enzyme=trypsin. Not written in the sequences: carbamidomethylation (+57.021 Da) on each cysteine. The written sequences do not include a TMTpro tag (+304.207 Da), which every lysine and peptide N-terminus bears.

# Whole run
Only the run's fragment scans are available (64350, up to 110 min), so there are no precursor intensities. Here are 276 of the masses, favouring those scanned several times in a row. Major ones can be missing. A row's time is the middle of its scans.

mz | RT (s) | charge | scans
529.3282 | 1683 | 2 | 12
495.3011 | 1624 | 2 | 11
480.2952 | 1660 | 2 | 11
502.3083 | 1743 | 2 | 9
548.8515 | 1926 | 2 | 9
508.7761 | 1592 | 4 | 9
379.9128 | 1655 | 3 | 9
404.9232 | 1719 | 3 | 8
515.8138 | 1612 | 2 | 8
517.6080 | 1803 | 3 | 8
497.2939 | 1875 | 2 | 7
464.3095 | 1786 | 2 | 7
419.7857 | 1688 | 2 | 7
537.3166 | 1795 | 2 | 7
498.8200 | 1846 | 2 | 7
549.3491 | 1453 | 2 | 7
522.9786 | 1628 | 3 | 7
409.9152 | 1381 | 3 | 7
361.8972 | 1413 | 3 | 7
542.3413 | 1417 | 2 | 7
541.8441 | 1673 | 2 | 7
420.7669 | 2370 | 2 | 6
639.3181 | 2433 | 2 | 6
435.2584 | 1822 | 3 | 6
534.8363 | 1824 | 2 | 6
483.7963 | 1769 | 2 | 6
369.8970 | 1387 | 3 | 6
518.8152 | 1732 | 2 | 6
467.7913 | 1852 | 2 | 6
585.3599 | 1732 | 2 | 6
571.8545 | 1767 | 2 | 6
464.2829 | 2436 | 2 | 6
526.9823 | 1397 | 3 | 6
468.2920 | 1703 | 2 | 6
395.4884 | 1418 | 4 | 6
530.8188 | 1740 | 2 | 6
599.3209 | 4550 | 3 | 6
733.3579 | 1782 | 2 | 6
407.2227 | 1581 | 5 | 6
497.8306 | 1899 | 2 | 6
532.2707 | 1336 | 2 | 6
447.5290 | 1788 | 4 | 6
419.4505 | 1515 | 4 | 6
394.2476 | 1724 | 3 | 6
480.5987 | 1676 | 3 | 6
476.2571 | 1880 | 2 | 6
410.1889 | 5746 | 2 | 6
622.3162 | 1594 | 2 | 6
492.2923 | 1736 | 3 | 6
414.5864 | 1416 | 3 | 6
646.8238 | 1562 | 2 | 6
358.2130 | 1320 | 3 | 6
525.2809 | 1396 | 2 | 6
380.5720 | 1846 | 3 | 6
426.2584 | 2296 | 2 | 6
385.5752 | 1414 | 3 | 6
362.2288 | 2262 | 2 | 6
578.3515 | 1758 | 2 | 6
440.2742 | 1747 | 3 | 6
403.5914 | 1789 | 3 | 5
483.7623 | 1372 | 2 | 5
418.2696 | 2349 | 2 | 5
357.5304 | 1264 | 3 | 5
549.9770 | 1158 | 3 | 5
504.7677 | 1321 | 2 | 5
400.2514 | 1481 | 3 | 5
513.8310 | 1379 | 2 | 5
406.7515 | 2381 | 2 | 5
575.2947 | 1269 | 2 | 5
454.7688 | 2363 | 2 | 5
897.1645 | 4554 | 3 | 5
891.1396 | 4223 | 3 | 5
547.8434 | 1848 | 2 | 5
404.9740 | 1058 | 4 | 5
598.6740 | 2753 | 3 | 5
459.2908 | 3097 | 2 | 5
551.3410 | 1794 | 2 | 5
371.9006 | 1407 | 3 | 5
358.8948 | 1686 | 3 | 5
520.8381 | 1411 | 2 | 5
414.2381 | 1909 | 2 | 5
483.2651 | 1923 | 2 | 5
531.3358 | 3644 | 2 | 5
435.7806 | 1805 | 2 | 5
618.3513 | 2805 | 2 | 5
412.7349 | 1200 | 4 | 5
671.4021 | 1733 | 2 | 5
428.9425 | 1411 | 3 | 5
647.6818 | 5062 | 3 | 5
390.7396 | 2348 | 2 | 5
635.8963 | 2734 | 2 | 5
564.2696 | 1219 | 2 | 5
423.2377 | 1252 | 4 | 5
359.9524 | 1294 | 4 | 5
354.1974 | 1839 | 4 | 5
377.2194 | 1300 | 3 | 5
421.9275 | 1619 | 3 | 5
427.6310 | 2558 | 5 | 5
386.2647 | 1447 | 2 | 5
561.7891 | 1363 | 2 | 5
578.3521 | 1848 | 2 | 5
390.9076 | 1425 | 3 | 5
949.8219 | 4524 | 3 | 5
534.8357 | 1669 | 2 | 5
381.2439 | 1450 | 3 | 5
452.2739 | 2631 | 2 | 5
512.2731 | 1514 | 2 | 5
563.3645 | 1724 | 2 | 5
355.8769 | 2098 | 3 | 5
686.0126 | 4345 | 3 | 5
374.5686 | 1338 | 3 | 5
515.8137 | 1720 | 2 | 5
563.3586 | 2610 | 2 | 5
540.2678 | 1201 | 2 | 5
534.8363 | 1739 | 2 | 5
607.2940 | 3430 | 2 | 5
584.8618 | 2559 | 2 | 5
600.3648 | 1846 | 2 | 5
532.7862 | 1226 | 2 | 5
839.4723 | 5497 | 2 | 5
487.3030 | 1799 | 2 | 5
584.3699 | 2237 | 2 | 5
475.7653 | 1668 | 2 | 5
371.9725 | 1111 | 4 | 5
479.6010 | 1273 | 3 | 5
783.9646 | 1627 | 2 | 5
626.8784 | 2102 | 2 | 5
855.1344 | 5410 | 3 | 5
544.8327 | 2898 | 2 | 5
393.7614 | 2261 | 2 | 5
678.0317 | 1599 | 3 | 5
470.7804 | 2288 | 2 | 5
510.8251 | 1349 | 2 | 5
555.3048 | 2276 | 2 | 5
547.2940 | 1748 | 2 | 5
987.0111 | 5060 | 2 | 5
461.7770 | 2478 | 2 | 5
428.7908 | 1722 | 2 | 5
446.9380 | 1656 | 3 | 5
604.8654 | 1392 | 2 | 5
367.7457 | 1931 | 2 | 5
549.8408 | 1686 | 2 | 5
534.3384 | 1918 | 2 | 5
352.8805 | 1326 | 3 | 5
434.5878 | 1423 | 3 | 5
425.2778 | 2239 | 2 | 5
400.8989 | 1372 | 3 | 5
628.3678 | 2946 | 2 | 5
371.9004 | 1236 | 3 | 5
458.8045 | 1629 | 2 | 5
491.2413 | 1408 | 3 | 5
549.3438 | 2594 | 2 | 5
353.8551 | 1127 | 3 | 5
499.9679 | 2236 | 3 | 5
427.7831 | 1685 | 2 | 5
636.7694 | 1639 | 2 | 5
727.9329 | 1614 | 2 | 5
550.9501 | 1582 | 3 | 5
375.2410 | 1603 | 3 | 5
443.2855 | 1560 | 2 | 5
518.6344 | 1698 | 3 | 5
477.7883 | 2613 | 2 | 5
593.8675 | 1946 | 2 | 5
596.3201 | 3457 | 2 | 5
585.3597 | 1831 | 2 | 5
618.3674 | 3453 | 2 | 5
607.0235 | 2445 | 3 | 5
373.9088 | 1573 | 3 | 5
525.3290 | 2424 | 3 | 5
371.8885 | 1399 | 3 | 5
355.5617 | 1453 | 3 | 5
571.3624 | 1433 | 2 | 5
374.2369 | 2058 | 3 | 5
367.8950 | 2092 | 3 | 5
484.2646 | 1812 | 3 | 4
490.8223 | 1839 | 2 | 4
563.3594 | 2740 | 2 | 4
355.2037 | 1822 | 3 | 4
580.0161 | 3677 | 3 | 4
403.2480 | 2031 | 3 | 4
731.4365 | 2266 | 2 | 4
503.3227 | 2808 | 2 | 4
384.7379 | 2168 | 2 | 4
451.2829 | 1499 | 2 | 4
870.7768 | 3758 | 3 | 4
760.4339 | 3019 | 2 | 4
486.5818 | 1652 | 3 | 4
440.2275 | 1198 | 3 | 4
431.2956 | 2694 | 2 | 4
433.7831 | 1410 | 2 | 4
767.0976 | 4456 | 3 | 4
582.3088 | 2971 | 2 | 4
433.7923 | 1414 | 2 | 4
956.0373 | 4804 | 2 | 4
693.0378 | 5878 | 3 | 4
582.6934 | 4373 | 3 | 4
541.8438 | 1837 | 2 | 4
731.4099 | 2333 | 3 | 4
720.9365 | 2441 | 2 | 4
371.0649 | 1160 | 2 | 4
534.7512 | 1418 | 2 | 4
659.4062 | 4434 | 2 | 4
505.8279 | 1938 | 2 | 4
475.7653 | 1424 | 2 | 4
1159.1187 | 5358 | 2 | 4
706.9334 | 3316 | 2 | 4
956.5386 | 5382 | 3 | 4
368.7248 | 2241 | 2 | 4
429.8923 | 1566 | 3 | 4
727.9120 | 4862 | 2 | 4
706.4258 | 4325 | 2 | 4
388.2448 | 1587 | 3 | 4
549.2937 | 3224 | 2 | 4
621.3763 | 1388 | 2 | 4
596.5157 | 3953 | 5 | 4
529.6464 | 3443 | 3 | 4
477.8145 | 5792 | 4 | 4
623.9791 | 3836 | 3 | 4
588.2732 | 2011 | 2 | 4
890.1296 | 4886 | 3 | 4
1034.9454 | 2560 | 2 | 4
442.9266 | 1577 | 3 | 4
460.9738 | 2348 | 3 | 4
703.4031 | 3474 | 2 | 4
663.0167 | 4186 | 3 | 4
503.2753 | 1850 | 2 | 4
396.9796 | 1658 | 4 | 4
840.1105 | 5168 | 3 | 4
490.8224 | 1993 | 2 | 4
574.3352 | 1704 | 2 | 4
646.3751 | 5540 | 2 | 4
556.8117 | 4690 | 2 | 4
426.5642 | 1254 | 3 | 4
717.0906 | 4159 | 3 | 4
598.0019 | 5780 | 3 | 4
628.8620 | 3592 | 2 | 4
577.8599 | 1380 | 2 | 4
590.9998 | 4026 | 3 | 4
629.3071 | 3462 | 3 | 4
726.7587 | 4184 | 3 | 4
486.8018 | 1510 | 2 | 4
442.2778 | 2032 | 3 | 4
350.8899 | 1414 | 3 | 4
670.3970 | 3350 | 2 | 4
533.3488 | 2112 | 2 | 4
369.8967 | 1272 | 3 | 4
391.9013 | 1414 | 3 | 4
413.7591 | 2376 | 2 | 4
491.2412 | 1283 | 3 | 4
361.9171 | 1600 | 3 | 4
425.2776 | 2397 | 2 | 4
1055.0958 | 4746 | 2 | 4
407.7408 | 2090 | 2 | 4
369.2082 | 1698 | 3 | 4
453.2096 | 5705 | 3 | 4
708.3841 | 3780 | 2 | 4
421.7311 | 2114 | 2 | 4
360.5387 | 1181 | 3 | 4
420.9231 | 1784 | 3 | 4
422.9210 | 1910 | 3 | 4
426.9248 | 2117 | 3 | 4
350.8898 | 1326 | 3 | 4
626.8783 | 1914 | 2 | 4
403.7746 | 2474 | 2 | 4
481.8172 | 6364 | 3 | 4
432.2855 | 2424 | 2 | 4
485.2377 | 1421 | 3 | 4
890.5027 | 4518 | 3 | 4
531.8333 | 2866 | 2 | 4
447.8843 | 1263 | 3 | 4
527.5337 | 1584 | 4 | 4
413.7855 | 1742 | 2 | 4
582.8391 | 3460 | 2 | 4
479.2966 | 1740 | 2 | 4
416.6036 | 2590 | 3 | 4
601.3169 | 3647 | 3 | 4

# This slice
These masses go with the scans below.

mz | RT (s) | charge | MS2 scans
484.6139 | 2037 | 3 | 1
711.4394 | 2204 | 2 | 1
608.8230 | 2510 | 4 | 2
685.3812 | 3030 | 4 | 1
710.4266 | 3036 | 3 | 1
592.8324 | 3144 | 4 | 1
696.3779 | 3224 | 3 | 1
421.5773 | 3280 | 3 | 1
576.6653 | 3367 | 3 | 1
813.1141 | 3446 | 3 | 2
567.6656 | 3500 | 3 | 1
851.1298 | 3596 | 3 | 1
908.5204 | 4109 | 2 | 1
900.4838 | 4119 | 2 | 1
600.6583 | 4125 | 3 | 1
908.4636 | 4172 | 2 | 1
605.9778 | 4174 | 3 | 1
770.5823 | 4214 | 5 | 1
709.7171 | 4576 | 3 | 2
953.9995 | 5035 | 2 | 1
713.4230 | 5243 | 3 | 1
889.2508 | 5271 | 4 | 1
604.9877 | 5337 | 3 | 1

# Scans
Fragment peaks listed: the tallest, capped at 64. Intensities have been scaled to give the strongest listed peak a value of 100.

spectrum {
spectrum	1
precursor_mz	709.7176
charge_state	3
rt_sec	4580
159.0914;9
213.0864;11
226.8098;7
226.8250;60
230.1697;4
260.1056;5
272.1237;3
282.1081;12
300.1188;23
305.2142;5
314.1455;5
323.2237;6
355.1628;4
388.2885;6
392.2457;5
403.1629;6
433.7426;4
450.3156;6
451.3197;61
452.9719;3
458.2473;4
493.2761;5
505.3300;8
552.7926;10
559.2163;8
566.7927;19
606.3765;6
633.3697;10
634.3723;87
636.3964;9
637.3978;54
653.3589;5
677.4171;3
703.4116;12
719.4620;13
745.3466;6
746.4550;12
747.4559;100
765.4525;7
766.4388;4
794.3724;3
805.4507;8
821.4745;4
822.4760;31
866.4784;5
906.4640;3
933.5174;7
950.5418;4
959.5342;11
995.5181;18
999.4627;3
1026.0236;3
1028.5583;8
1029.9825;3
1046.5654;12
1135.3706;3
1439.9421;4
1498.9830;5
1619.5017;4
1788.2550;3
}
Interpretation: SLEIPDSMQGQWK - high, 99%
Annotation: 451.3197 y1 +K, 637.3978 y2 +W, 765.4525 y3 +Q, 822.4760 y4 +G, 950.5418 y5 +Q, 392.2457 b1 +S, 505.3300 b2 +L, 634.3723 b3 +E, 747.4559 b4 +I, 959.5342 b6 +PD, 1046.5654 b7 +S, 805.4507 y4-17, 933.5174 y5-17, 1028.5583 b7-18, 606.3765 a3, 719.4620 a4, 213.0864 int(PD), 260.1056 int(MQ), 282.1081 int(PDS-18), 300.1188 int(PDS), 314.1455 int(QGQ), 559.2163 int(PDSMQ), 159.0914 immonium W, 305.2142 cleaved tag

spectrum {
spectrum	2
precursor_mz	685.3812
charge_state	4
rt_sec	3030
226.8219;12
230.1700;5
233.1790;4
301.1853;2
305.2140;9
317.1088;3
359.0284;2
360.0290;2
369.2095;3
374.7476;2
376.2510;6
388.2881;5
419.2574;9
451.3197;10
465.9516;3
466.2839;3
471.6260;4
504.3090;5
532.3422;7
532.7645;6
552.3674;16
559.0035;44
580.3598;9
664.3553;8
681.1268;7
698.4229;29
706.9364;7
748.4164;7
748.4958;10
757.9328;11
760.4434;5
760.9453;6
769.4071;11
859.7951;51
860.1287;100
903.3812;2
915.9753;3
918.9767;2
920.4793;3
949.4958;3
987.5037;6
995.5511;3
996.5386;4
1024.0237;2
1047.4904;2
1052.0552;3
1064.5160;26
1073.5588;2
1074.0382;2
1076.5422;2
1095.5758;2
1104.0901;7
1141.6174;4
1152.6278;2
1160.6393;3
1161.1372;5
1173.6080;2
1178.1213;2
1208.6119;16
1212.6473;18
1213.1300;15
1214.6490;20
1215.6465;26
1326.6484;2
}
Interpretation: NLSESNDYVPRPASRPVTK - high, 99%
Annotation: 451.3197 y1 +K, 552.3674 y2 +T, 748.4958 y4 +PV, 374.7476 y4^2, 580.3598 y8^2, 706.9364 y10^2 +PR, 471.6260 y10^3, 559.0035 y12^3 +YV, 1104.0901 y17^2, 1160.6393 y18^2 +L, 419.2574 b1 +N, 532.3422 b2 +L, 748.4164 b4 +SE, 949.4958 b6 +SN, 1064.5160 b7 +D, 1326.6484 b9 +YV, 698.4229 y10-17^2, 1052.0552 y16-17^2, 1095.5758 y17-17^2, 1047.4904 b7-17, 987.5037 b15-17^2, 681.1268 parent-17^4, 317.1088 int(SND), 305.2140 cleaved tag, 1161.1372 y18^2 13C

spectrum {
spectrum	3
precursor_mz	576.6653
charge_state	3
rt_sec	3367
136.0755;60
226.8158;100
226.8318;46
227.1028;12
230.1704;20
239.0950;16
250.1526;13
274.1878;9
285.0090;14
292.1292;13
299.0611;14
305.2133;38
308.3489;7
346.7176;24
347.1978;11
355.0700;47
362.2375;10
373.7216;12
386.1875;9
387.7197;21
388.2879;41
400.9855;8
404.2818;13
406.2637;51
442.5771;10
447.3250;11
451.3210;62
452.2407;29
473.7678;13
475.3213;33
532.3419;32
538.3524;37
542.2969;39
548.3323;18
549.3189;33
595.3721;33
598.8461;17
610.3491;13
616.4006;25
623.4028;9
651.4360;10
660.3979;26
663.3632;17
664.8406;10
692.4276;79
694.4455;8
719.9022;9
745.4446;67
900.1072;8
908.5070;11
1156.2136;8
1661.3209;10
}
Interpretation: TPLEYQPGSK - high, 99%
Annotation: 451.3210 y1 +K, 538.3524 y2 +S, 595.3721 y3 +G, 692.4276 y4 +P, 346.7176 y4^2, 406.2637 b1 +T, 616.4006 b3 +PL, 745.4446 b4 +E, 908.5070 b5 +Y, 475.3213 a2, 136.0755 immonium Y, 305.2133 cleaved tag

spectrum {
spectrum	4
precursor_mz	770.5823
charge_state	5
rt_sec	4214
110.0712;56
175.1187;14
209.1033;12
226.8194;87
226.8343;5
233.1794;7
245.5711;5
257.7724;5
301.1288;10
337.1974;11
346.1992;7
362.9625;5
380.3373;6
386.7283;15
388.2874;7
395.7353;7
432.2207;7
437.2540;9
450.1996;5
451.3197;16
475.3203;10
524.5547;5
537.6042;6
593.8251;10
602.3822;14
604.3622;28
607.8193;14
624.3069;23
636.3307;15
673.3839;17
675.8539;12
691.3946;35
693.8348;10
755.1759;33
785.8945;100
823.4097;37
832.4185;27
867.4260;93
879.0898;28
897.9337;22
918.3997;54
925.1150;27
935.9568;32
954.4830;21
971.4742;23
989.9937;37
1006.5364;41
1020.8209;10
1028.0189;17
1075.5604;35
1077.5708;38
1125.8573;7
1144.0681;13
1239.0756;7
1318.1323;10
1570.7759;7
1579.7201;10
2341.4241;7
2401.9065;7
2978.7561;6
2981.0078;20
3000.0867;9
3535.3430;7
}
Interpretation: GIESVTDAHGYQTMLAHYGYKPEMEQER - high, 99%
Annotation: 175.1187 y1 +R, 432.2207 y3 +QE, 918.3997 y7, 675.8539 y8^2 +K, 1570.7759 y10 +GY, 785.8945 y10^2, 867.4260 y11^2 +Y, 935.9568 y12^2 +H, 624.3069 y12^3, 971.4742 y13^2 +A, 1028.0189 y14^2 +L, 1144.0681 y16^2 +TM, 1318.1323 y19^2 +GYQ, 879.0898 y19^3, 475.3203 b2 +GI, 604.3622 b3 +E, 691.3946 b4 +S, 1006.5364 b7 +VTD, 1077.5708 b8 +A, 607.8193 b9^2 +H, 636.3307 b10^2 +G, 832.4185 b13^2 +YQT, 897.9337 b14^2 +M, 954.4830 b15^2 +L, 989.9937 b16^2 +A, 673.3839 b4-18, 823.4097 b13-18^2, 209.1033 int(AH), 301.1288 int(HY), 450.1996 int(GYQT), 110.0712 immonium H

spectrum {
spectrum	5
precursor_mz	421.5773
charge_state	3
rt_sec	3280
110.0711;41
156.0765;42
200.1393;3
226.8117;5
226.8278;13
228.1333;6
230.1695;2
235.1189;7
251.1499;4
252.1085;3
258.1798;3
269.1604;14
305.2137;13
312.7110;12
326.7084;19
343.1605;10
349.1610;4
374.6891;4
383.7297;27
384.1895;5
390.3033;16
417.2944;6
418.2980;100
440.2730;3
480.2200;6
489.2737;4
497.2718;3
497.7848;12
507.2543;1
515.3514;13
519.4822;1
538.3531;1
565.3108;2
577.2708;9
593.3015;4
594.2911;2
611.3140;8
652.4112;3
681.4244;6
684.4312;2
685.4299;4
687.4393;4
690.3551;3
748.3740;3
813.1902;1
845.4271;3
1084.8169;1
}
Interpretation: LPHNIDLH - high, 99%
Annotation: 156.0765 y1 +H, 269.1604 y2 +L, 384.1895 y3 +D, 497.2718 y4 +I, 611.3140 y5 +N, 748.3740 y6 +H, 374.6891 y6^2, 845.4271 y7 +P, 418.2980 b1 +L, 515.3514 b2 +P, 652.4112 b3 +H, 326.7084 b3^2, 383.7297 b4^2 +N, 440.2730 b5^2 +I, 497.7848 b6^2 +D, 251.1499 y2-18, 593.3015 y5-18, 594.2911 y5-17, 489.2737 b6-17^2, 390.3033 a1, 200.1393 int(NI-28), 228.1333 int(NI), 235.1189 int(PH), 252.1085 int(HN), 343.1605 int(NID), 349.1610 int(PHN), 480.2200 int(HNID), 577.2708 int(PHNID), 690.3551 int(PHNIDL), 110.0711 immonium H, 305.2137 cleaved tag

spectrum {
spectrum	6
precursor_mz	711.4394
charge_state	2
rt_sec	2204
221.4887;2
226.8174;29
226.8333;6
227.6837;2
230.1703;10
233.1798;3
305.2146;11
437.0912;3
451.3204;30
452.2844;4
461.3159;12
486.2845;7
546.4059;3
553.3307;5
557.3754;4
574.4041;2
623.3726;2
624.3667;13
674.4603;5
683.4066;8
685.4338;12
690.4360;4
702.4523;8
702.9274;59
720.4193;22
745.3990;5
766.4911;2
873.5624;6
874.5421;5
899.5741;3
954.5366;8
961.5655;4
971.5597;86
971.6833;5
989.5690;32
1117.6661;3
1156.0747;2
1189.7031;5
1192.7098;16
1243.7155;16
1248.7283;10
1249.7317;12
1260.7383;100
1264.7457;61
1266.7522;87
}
Interpretation: RIQPGDK - fairly high, 95%
Annotation: 451.3204 y1 +K, 623.3726 y3 +GD, 720.4193 y4 +P, 961.5655 y6 +IQ, 461.3159 b1 +R, 574.4041 b2 +I, 702.4523 b3 +Q, 971.5597 b6 +PGD, 486.2845 b6^2, 557.3754 b2-17, 685.4338 b3-17, 954.5366 b6-17, 546.4059 a2, 674.4603 a3, 702.9274 parent-17^2, 305.2146 cleaved tag

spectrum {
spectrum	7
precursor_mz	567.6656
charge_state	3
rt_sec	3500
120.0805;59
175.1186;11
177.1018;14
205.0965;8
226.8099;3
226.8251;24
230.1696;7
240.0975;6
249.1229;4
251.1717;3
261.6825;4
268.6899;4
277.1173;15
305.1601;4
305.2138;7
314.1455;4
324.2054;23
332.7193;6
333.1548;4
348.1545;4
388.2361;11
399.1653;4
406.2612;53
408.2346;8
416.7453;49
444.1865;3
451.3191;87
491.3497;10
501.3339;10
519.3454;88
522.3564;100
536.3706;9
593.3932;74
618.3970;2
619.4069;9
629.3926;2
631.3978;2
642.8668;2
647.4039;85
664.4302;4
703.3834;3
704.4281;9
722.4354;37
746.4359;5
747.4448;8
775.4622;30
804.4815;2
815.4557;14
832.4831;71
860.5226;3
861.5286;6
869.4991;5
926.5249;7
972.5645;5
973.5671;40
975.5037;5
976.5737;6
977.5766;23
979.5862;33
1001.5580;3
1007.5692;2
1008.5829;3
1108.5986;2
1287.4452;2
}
Interpretation: TIQQGFEAAK - high, 99%
Annotation: 451.3191 y1 +K, 522.3564 y2 +A, 261.6825 y2^2, 593.3932 y3 +A, 722.4354 y4 +E, 869.4991 y5 +F, 926.5249 y6 +G, 406.2612 b1 +T, 519.3454 b2 +I, 647.4039 b3 +Q, 775.4622 b4 +Q, 832.4831 b5 +G, 1108.5986 b7 +FE, 704.4281 y4-18, 501.3339 b2-18, 629.3926 b3-18, 815.4557 b5-17, 491.3497 a2, 619.4069 a3, 177.1018 int(GF-28), 205.0965 int(GF), 249.1229 int(FE-28), 277.1173 int(FE), 314.1455 int(QQG), 333.1548 int(QGF), 348.1545 int(FEA), 120.0805 immonium F, 305.2138 cleaved tag

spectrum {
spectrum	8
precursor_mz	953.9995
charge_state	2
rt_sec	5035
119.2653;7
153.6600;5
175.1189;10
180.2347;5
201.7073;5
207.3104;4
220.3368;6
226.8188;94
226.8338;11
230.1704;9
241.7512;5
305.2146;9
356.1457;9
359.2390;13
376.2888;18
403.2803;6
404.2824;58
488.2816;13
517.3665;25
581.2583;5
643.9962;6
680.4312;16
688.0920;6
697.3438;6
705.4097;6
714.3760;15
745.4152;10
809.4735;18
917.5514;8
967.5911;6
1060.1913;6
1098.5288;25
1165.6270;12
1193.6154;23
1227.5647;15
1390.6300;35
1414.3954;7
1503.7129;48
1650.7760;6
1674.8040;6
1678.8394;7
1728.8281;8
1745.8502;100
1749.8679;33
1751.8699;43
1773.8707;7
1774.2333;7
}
Interpretation: VLYEMD[-18.0106]GVPEELAR - fairly high, 85%; alternatively other - very low, 15%
Annotation: 175.1189 y1 +R, 359.2390 y3 +LA, 488.2816 y4 +E, 714.3760 y6 +PE, 1098.5288 y10, 1227.5647 y11 +E, 1390.6300 y12 +Y, 1503.7129 y13 +L, 404.2824 b1 +V, 517.3665 b2 +L, 680.4312 b3 +Y, 809.4735 b4 +E, 1193.6154 b8, 697.3438 y6-17, 376.2888 a1, 1165.6270 a8, 356.1457 int(PEE), 305.2146 cleaved tag

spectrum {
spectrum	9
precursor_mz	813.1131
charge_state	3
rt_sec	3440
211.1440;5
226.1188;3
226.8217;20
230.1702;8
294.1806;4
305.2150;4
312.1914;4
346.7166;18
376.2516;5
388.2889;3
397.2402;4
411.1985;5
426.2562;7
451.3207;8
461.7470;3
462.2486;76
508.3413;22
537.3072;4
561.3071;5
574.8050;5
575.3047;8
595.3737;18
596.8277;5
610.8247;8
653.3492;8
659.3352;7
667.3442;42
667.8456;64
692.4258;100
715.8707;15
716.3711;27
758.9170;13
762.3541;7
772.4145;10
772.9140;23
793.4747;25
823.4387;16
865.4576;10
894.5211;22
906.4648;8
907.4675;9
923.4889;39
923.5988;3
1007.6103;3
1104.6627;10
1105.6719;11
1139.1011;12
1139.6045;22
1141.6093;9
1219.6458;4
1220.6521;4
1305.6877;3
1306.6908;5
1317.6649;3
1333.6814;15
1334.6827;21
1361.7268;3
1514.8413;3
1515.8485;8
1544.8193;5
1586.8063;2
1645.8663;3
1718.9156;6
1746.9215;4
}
Interpretation: AFREDPQANPLTTPSGK - high, 99%
Annotation: 451.3207 y1 +K, 508.3413 y2 +G, 595.3737 y3 +S, 692.4258 y4 +P, 346.7166 y4^2, 793.4747 y5 +T, 397.2402 y5^2, 894.5211 y6 +T, 1007.6103 y7 +L, 1104.6627 y8 +P, 1514.8413 y12, 376.2516 b1 +A, 923.4889 b5, 462.2486 b5^2, 574.8050 b7^2 +PQ, 1219.6458 b8 +A, 1333.6814 b9 +N, 667.3442 b9^2, 715.8707 b10^2 +P, 772.4145 b11^2 +L, 906.4648 b5-17, 1305.6877 a9, 211.1440 int(PL), 226.1188 int(PQ), 294.1806 int(PLT-18), 312.1914 int(PLT), 411.1985 int(PQAN), 305.2150 cleaved tag, 667.8456 b9^2 13C, 907.4675 b5-17 13C, 1105.6719 y8 13C, 1220.6521 b8 13C, 1334.6827 b9 13C

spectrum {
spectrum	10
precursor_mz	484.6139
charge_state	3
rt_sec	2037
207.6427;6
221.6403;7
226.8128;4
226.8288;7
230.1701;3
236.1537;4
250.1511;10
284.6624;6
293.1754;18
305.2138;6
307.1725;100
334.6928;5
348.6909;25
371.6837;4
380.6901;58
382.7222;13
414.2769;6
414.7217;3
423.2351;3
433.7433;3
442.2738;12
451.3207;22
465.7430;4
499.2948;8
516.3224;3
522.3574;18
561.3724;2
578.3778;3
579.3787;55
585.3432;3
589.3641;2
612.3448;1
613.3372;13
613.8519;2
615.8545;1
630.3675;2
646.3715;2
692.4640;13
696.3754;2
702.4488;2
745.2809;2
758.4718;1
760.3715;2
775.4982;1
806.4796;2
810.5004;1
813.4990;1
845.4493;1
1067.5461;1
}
Interpretation: HGNM[+15.9949]LGAK - high, 99%
Annotation: 451.3207 y1 +K, 522.3574 y2 +A, 579.3787 y3 +G, 692.4640 y4 +L, 442.2738 b1 +H, 221.6403 b1^2, 499.2948 b2 +G, 250.1511 b2^2, 613.3372 b3 +N, 307.1725 b3^2, 760.3715 b4 +M[+15.9949], 380.6901 b4^2, 465.7430 b6^2 +LG, 775.4982 y5-64, 696.3754 b4-64, 371.6837 b4-18^2, 414.2769 a1, 585.3432 a3, 305.2138 cleaved tag

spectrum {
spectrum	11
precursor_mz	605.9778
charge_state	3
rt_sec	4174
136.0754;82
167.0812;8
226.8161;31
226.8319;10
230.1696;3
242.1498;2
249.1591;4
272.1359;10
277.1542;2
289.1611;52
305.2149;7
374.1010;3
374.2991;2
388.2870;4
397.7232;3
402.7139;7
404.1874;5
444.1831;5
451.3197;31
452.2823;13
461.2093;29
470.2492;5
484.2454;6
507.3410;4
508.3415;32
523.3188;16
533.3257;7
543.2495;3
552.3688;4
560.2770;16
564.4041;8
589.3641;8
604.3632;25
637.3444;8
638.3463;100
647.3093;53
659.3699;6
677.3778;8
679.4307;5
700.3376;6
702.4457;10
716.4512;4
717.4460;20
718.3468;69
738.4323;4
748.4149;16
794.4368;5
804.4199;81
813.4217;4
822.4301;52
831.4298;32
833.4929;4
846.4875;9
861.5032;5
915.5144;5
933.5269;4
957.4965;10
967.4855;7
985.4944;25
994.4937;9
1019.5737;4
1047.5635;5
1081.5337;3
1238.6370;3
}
Interpretation: FADPSYLASVGDNR - high, 99%
Annotation: 289.1611 y2 +NR, 404.1874 y3 +D, 461.2093 y4 +G, 560.2770 y5 +V, 647.3093 y6 +S, 718.3468 y7 +A, 831.4298 y8 +L, 994.4937 y9 +Y, 1081.5337 y10 +S, 452.2823 b1 +F, 523.3188 b2 +A, 638.3463 b3 +D, 822.4301 b5 +PS, 985.4944 b6 +Y, 272.1359 y2-17, 444.1831 y4-17, 543.2495 y5-17, 700.3376 y7-18, 813.4217 y8-18, 804.4199 b5-18, 967.4855 b6-18, 1238.6370 b9-18, 794.4368 a5, 957.4965 a6, 249.1591 int(YL-28), 277.1542 int(YL), 136.0754 immonium Y, 305.2149 cleaved tag

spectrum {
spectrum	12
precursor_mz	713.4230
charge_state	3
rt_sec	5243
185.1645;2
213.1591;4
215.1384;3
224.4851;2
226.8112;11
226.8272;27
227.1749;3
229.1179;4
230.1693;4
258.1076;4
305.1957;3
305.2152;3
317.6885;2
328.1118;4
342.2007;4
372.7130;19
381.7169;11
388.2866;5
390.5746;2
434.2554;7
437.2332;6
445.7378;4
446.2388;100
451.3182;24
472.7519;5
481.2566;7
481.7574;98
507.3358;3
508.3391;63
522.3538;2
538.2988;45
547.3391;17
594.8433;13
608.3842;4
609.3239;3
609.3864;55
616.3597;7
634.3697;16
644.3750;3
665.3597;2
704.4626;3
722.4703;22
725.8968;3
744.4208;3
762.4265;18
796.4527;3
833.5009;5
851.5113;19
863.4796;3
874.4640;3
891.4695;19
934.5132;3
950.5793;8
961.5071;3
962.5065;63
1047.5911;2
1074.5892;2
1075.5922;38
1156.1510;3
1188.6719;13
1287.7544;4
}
Interpretation: ELSQEALLVELTGK - high, 99%
Annotation: 451.3182 y1 +K, 508.3391 y2 +G, 609.3864 y3 +T, 305.1957 y3^2, 722.4703 y4 +L, 851.5113 y5 +E, 950.5793 y6 +V, 434.2554 b1 +E, 547.3391 b2 +L, 634.3697 b3 +S, 762.4265 b4 +Q, 891.4695 b5 +E, 962.5065 b6 +A, 1075.5922 b7 +L, 1188.6719 b8 +L, 704.4626 y4-18, 833.5009 y5-18, 616.3597 b3-18, 744.4208 b4-18, 863.4796 a5, 934.5132 a6, 1047.5911 a7, 185.1645 int(LV-28), 213.1591 int(LV), 215.1384 int(LT), 227.1749 int(LL), 229.1179 int(VE), 258.1076 int(QE), 342.2007 int(LVE), 305.2152 cleaved tag

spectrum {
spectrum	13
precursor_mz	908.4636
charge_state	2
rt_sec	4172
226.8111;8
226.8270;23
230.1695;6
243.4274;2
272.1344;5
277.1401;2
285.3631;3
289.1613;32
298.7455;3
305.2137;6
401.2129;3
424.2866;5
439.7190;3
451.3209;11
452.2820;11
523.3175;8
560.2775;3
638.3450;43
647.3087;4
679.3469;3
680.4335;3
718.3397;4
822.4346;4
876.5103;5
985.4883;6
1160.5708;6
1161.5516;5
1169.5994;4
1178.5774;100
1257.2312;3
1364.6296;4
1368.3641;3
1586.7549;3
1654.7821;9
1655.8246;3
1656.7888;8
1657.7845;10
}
The same neutral mass as scan 11, at another charge and at about the same time. Shared peaks include scan 11's b2, b3, b5, b6, y2, y5, y6 and y7.
Interpretation: FADPSYLASVGDNR - high, 99%
Annotation: 289.1613 y2 +NR, 560.2775 y5 +VGD, 647.3087 y6 +S, 718.3397 y7 +A, 1178.5774 y11, 1364.6296 y13 +AD, 452.2820 b1 +F, 523.3175 b2 +A, 638.3450 b3 +D, 822.4346 b5 +PS, 985.4883 b6 +Y, 272.1344 y2-17, 1160.5708 y11-18, 1161.5516 y11-17, 424.2866 a1, 305.2137 cleaved tag

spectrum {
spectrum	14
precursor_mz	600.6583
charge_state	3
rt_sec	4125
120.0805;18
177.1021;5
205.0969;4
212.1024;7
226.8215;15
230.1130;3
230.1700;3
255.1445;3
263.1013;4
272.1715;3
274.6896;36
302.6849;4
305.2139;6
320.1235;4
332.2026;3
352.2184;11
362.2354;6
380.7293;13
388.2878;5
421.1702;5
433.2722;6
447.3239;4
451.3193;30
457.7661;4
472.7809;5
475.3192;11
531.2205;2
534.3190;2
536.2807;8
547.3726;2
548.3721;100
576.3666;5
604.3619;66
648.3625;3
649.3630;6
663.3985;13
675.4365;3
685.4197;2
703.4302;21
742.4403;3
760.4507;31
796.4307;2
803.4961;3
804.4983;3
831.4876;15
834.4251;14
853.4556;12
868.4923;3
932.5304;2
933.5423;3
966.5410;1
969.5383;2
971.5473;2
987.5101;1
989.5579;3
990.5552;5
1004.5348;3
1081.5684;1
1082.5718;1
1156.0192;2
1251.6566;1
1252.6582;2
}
Interpretation: QTNADIGFIYTPR - fairly high, 90%
Annotation: 272.1715 y2 +PR, 536.2807 y4 +YT, 649.3630 y5 +I, 796.4307 y6 +F, 853.4556 y7 +G, 966.5410 y8 +I, 1081.5684 y9 +D, 433.2722 b1 +Q, 534.3190 b2 +T, 648.3625 b3 +N, 834.4251 b5 +AD, 1004.5348 b7 +IG, 255.1445 y2-17, 987.5101 b7-17, 120.0805 immonium F, 305.2139 cleaved tag, 1082.5718 y9 13C
Likely co-fragmented peptide: GLEVGATGFDPK (3+), giving 451.3193 y1, 475.3192 b2, 548.3721 y2, 604.3619 b3, 663.3985 y3, 703.4302 b4, 760.4507 b5, 831.4876 b6, 932.5304 b7, 989.5579 b8, 1251.6566 b10

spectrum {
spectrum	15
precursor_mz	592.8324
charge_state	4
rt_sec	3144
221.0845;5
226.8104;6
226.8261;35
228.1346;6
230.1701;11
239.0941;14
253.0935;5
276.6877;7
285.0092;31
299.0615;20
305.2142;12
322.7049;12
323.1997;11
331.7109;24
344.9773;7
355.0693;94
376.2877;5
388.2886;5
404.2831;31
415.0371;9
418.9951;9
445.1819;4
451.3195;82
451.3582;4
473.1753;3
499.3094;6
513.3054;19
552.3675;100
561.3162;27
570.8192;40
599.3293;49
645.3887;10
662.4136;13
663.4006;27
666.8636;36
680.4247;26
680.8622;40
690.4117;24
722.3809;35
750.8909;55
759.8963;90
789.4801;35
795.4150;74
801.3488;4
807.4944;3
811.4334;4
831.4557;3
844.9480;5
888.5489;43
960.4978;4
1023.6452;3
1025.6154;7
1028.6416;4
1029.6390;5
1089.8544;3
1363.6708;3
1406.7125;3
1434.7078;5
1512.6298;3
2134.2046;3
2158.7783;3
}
Interpretation: VTGQVVHDGYTGAVQTK - high, 99%
Annotation: 451.3195 y1 +K, 552.3675 y2 +T, 276.6877 y2^2, 680.4247 y3 +Q, 404.2831 b1 +V, 690.4117 b4 +TGQ, 789.4801 b5 +V, 888.5489 b6 +V, 1025.6154 b7 +H, 513.3054 b7^2, 570.8192 b8^2 +D, 599.3293 b9^2 +G, 680.8622 b10^2 +Y, 759.8963 b12^2 +TG, 795.4150 b13^2 +A, 844.9480 b14^2 +V, 662.4136 y3-18, 663.4006 y3-17, 331.7109 y3-18^2, 722.3809 b11-18^2, 750.8909 b12-18^2, 376.2877 a1, 228.1346 int(QV), 253.0935 int(HD), 473.1753 int(HDGY), 305.2142 cleaved tag

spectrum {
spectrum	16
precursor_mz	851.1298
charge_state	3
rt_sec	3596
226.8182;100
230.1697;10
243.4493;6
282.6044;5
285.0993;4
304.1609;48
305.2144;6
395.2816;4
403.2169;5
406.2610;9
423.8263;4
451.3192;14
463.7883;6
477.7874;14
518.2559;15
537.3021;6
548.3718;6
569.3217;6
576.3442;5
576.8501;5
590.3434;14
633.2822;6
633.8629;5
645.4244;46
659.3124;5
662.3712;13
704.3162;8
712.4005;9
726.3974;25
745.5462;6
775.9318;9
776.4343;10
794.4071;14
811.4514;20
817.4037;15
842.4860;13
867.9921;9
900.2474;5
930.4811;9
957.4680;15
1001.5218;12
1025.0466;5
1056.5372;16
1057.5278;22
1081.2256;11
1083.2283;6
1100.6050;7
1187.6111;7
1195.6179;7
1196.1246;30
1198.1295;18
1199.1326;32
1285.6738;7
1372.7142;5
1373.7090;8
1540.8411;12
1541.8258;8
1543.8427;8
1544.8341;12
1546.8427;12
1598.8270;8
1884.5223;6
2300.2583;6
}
Interpretation: KGCPQSGQVAIIADVDER - high, 99%
Annotation: 304.1609 y2 +ER, 518.2559 y4 +VD, 633.2822 y5 +D, 704.3162 y6 +A, 817.4037 y7 +I, 930.4811 y8 +I, 1001.5218 y9 +A, 1285.6738 y12 +GQV, 1372.7142 y13 +S, 477.7874 b3^2 +KGC, 590.3434 b5^2 +PQ, 633.8629 b6^2 +S, 662.3712 b7^2 +G, 726.3974 b8^2 +Q, 775.9318 b9^2 +V, 811.4514 b10^2 +A, 867.9921 b11^2 +I, 305.2144 cleaved tag, 776.4343 b9^2 13C, 1373.7090 y13 13C

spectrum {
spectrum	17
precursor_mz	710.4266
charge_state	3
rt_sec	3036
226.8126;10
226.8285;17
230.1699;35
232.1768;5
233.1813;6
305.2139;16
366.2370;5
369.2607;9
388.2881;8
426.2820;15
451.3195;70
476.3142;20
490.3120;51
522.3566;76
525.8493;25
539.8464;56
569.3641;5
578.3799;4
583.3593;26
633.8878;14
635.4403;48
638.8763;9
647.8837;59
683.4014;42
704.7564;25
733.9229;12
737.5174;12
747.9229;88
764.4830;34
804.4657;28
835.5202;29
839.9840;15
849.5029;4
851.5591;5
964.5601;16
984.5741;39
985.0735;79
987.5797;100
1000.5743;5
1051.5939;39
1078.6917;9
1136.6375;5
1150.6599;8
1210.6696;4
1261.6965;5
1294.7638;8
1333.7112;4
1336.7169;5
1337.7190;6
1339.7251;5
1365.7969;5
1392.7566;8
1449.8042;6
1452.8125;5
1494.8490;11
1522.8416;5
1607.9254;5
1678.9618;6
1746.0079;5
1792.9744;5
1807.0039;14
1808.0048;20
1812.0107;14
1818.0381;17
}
Interpretation: KNQVSEAELAK - high, 99%
Annotation: 451.3195 y1 +K, 522.3566 y2 +A, 635.4403 y3 +L, 764.4830 y4 +E, 835.5202 y5 +A, 964.5601 y6 +E, 1051.5939 y7 +S, 1150.6599 y8 +V, 1392.7566 y10 +NQ, 737.5174 b1 +K, 369.2607 b1^2, 851.5591 b2 +N, 426.2820 b2^2, 490.3120 b3^2 +Q, 1078.6917 b4 +V, 539.8464 b4^2, 583.3593 b5^2 +S, 1294.7638 b6 +E, 647.8837 b6^2, 1365.7969 b7 +A, 683.4014 b7^2, 1494.8490 b8 +E, 747.9229 b8^2, 1607.9254 b9 +L, 804.4657 b9^2, 1678.9618 b10 +A, 839.9840 b10^2, 1261.6965 y9-17, 638.8763 b6-18^2, 704.7564 parent-17^3, 305.2139 cleaved tag

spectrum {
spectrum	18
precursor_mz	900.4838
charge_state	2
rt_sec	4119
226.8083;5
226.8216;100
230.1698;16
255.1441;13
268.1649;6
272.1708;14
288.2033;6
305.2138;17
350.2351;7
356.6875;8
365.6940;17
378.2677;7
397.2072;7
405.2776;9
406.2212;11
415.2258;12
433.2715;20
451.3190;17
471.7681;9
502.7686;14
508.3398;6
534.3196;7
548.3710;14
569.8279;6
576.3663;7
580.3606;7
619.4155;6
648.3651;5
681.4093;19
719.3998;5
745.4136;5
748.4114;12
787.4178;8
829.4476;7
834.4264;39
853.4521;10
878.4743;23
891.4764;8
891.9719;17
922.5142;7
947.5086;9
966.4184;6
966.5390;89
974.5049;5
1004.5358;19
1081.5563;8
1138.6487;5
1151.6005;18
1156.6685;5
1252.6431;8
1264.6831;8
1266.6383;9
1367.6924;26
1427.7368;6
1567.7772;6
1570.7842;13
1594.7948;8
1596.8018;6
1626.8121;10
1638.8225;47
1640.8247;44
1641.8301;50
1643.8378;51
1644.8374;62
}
Same neutral mass as scan 14, in a different charge state and at about the same time. Recurring here: scan 14's b2, b3, b5, b7, y2, y7, y8 and y9.
Interpretation: QTNADIGFIYTPR - high, 99%
Annotation: 272.1708 y2 +PR, 853.4521 y7, 966.5390 y8 +I, 1081.5563 y9 +D, 1266.6383 y11 +NA, 1367.6924 y12 +T, 433.2715 b1 +Q, 534.3196 b2 +T, 648.3651 b3 +N, 719.3998 b4 +A, 834.4264 b5 +D, 947.5086 b6 +I, 1004.5358 b7 +G, 1151.6005 b8 +F, 1264.6831 b9 +I, 1427.7368 b10 +Y, 255.1441 y2-17, 405.2776 a1, 891.4764 parent-18^2, 891.9719 parent-17^2, 305.2138 cleaved tag

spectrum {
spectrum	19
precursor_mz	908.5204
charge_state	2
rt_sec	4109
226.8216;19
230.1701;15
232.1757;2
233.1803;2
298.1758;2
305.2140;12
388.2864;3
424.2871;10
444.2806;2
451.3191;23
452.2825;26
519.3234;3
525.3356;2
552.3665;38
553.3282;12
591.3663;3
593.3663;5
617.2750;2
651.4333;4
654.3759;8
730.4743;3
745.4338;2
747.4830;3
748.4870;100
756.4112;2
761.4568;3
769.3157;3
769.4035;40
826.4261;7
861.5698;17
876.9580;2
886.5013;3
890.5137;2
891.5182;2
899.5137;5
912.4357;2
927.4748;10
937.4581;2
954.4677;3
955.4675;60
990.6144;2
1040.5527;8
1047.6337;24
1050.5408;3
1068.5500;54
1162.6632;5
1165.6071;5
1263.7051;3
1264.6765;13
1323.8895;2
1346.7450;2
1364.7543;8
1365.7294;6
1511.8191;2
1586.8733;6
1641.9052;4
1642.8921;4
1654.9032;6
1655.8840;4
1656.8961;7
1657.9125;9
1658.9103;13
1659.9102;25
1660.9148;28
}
Interpretation: FTTDGELPVTK - high, 99%
Annotation: 451.3191 y1 +K, 552.3665 y2 +T, 651.4333 y3 +V, 748.4870 y4 +P, 861.5698 y5 +L, 990.6144 y6 +E, 1047.6337 y7 +G, 1162.6632 y8 +D, 1263.7051 y9 +T, 1364.7543 y10 +T, 452.2825 b1 +F, 553.3282 b2 +T, 654.3759 b3 +T, 769.4035 b4 +D, 826.4261 b5 +G, 955.4675 b6 +E, 1068.5500 b7 +L, 1165.6071 b8 +P, 1264.6765 b9 +V, 1365.7294 b10 +T, 730.4743 y4-18, 1346.7450 y10-18, 937.4581 b6-18, 1050.5408 b7-18, 424.2871 a1, 525.3356 a2, 927.4748 a6, 1040.5527 a7, 899.5137 parent-18^2, 298.1758 int(PVT), 305.2140 cleaved tag

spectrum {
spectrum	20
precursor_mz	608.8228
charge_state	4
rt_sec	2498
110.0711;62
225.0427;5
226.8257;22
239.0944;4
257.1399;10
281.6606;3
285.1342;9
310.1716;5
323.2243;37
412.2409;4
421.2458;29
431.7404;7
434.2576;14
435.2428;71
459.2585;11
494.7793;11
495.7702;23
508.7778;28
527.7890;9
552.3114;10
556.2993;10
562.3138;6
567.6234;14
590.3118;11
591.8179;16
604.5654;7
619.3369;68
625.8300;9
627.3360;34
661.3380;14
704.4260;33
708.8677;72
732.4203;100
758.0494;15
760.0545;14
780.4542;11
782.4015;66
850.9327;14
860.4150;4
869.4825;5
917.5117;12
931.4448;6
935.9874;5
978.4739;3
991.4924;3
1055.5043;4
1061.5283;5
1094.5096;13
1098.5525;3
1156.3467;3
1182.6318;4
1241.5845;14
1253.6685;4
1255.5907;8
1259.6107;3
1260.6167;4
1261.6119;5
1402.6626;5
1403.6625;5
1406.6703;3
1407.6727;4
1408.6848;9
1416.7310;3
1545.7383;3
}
Interpretation: EQGLHFIQPGRFVLPGDM[+15.9949]A - very low, 30%; alternatively EQGLHFIQPGRFVLP[+15.9949]GDMA - very low, 30%; alternatively EQGLHFIQP[+15.9949]GRFVLPGDMA - very low, 25%
Annotation (best match): 1416.7310 y13, 708.8677 y13^2, 782.4015 y14^2 +F, 850.9327 y15^2 +H, 567.6234 y15^3, 935.9874 y17^2 +GL, 434.2576 b1 +E, 562.3138 b2 +Q, 619.3369 b3 +G, 732.4203 b4 +L, 869.4825 b5 +H, 435.2428 b5^2, 508.7778 b6^2 +F, 991.4924 y18-17^2, 704.4260 a4, 604.5654 parent-17^4, 257.1399 int(HF-28), 285.1342 int(HF), 110.0711 immonium H

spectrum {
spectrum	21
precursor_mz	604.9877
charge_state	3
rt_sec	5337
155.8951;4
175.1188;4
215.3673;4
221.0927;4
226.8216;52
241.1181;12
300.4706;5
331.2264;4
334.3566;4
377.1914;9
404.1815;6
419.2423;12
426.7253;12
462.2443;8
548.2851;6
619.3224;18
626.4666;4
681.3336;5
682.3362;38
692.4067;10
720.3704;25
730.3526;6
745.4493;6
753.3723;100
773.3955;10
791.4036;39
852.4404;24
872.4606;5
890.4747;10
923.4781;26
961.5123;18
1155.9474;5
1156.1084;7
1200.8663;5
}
Interpretation: FDDAVAVATAEMLR - high, 99%
Annotation: 175.1188 y1 +R, 419.2423 y3 +ML, 548.2851 y4 +E, 619.3224 y5 +A, 720.3704 y6 +T, 791.4036 y7 +A, 890.4747 y8 +V, 961.5123 y9 +A, 681.3336 y13^2, 682.3362 b3 +FDD, 753.3723 b4 +A, 852.4404 b5 +V, 923.4781 b6 +A, 773.3955 y7-18, 872.4606 y8-18

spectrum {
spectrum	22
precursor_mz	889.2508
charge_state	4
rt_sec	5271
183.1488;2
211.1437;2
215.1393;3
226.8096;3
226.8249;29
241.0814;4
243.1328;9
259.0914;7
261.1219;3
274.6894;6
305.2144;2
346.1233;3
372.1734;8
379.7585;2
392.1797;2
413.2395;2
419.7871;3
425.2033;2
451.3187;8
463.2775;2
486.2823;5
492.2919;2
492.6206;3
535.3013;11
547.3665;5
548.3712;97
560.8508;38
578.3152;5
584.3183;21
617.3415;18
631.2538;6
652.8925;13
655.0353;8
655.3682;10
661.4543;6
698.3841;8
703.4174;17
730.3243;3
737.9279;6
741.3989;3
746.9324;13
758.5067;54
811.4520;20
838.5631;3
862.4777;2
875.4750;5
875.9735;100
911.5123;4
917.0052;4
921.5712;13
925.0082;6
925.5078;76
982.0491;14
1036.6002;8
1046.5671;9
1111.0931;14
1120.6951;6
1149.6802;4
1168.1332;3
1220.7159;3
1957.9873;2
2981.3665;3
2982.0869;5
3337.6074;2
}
Interpretation: KTPGGAPSTSEEVLEELALDYPLPK - high, 99%
Annotation: 451.3187 y1 +K, 548.3712 y2 +P, 274.6894 y2^2, 661.4543 y3 +L, 758.5067 y4 +P, 379.7585 y4^2, 921.5712 y5 +Y, 1036.6002 y6 +D, 1149.6802 y7 +L, 1220.7159 y8 +A, 838.5631 b2 +KT, 419.7871 b2^2, 1120.6951 b6, 560.8508 b6^2, 652.8925 b8^2 +PS, 703.4174 b9^2 +T, 746.9324 b10^2 +S, 811.4520 b11^2 +E, 875.9735 b12^2 +E, 925.5078 b13^2 +V, 982.0491 b14^2 +L, 1046.5671 b15^2 +E, 1111.0931 b16^2 +E, 737.9279 b10-18^2, 183.1488 int(PL-28), 211.1437 int(PL), 215.1393 int(LE-28), 241.0814 int(EE-18), 243.1328 int(LE), 259.0914 int(EE), 261.1219 int(YP), 346.1233 int(SEE), 372.1734 int(LEE), 392.1797 int(LDY), 413.2395 int(LALD), 631.2538 int(PSTSEE), 305.2144 cleaved tag

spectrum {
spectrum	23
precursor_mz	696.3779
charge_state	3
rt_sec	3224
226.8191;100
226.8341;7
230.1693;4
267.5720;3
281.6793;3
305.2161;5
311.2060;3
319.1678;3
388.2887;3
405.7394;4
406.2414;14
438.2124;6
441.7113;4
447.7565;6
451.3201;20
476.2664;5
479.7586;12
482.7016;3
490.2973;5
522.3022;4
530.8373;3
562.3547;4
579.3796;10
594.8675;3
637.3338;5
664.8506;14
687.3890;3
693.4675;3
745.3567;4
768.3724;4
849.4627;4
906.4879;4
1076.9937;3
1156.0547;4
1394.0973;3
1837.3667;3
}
Interpretation: GQM[+15.9949]MGGASINQIQK - fairly high, 90%
Annotation: 451.3201 y1 +K, 579.3796 y2 +Q, 490.2973 b2 +GQ, 637.3338 b3 +M[+15.9949], 768.3724 b4 +M, 562.3547 y2-17, 281.6793 y2-17^2, 305.2161 cleaved tag

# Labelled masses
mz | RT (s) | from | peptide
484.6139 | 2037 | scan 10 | HGNM[+15.9949]LGAK
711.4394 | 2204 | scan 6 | RIQPGDK
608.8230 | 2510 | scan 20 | EQGLHFIQPGRFVLPGDM[+15.9949]A (site uncertain)
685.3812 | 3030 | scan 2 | NLSESNDYVPRPASRPVTK
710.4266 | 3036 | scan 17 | KNQVSEAELAK
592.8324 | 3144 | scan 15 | VTGQVVHDGYTGAVQTK
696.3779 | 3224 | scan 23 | GQM[+15.9949]MGGASINQIQK
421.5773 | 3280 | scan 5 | LPHNIDLH
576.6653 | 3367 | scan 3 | TPLEYQPGSK
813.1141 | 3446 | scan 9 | AFREDPQANPLTTPSGK
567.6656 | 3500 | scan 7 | TIQQGFEAAK
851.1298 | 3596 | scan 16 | KGCPQSGQVAIIADVDER
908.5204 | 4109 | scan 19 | FTTDGELPVTK
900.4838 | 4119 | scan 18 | QTNADIGFIYTPR
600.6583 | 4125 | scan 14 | QTNADIGFIYTPR
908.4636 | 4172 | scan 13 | FADPSYLASVGDNR
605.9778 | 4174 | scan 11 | FADPSYLASVGDNR
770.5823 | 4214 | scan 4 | GIESVTDAHGYQTMLAHYGYKPEMEQER
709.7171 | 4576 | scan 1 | SLEIPDSMQGQWK
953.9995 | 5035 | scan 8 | VLYEMD[-18.0106]GVPEELAR
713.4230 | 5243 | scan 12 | ELSQEALLVELTGK
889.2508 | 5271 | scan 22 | KTPGGAPSTSEEVLEELALDYPLPK
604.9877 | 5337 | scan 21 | FDDAVAVATAEMLR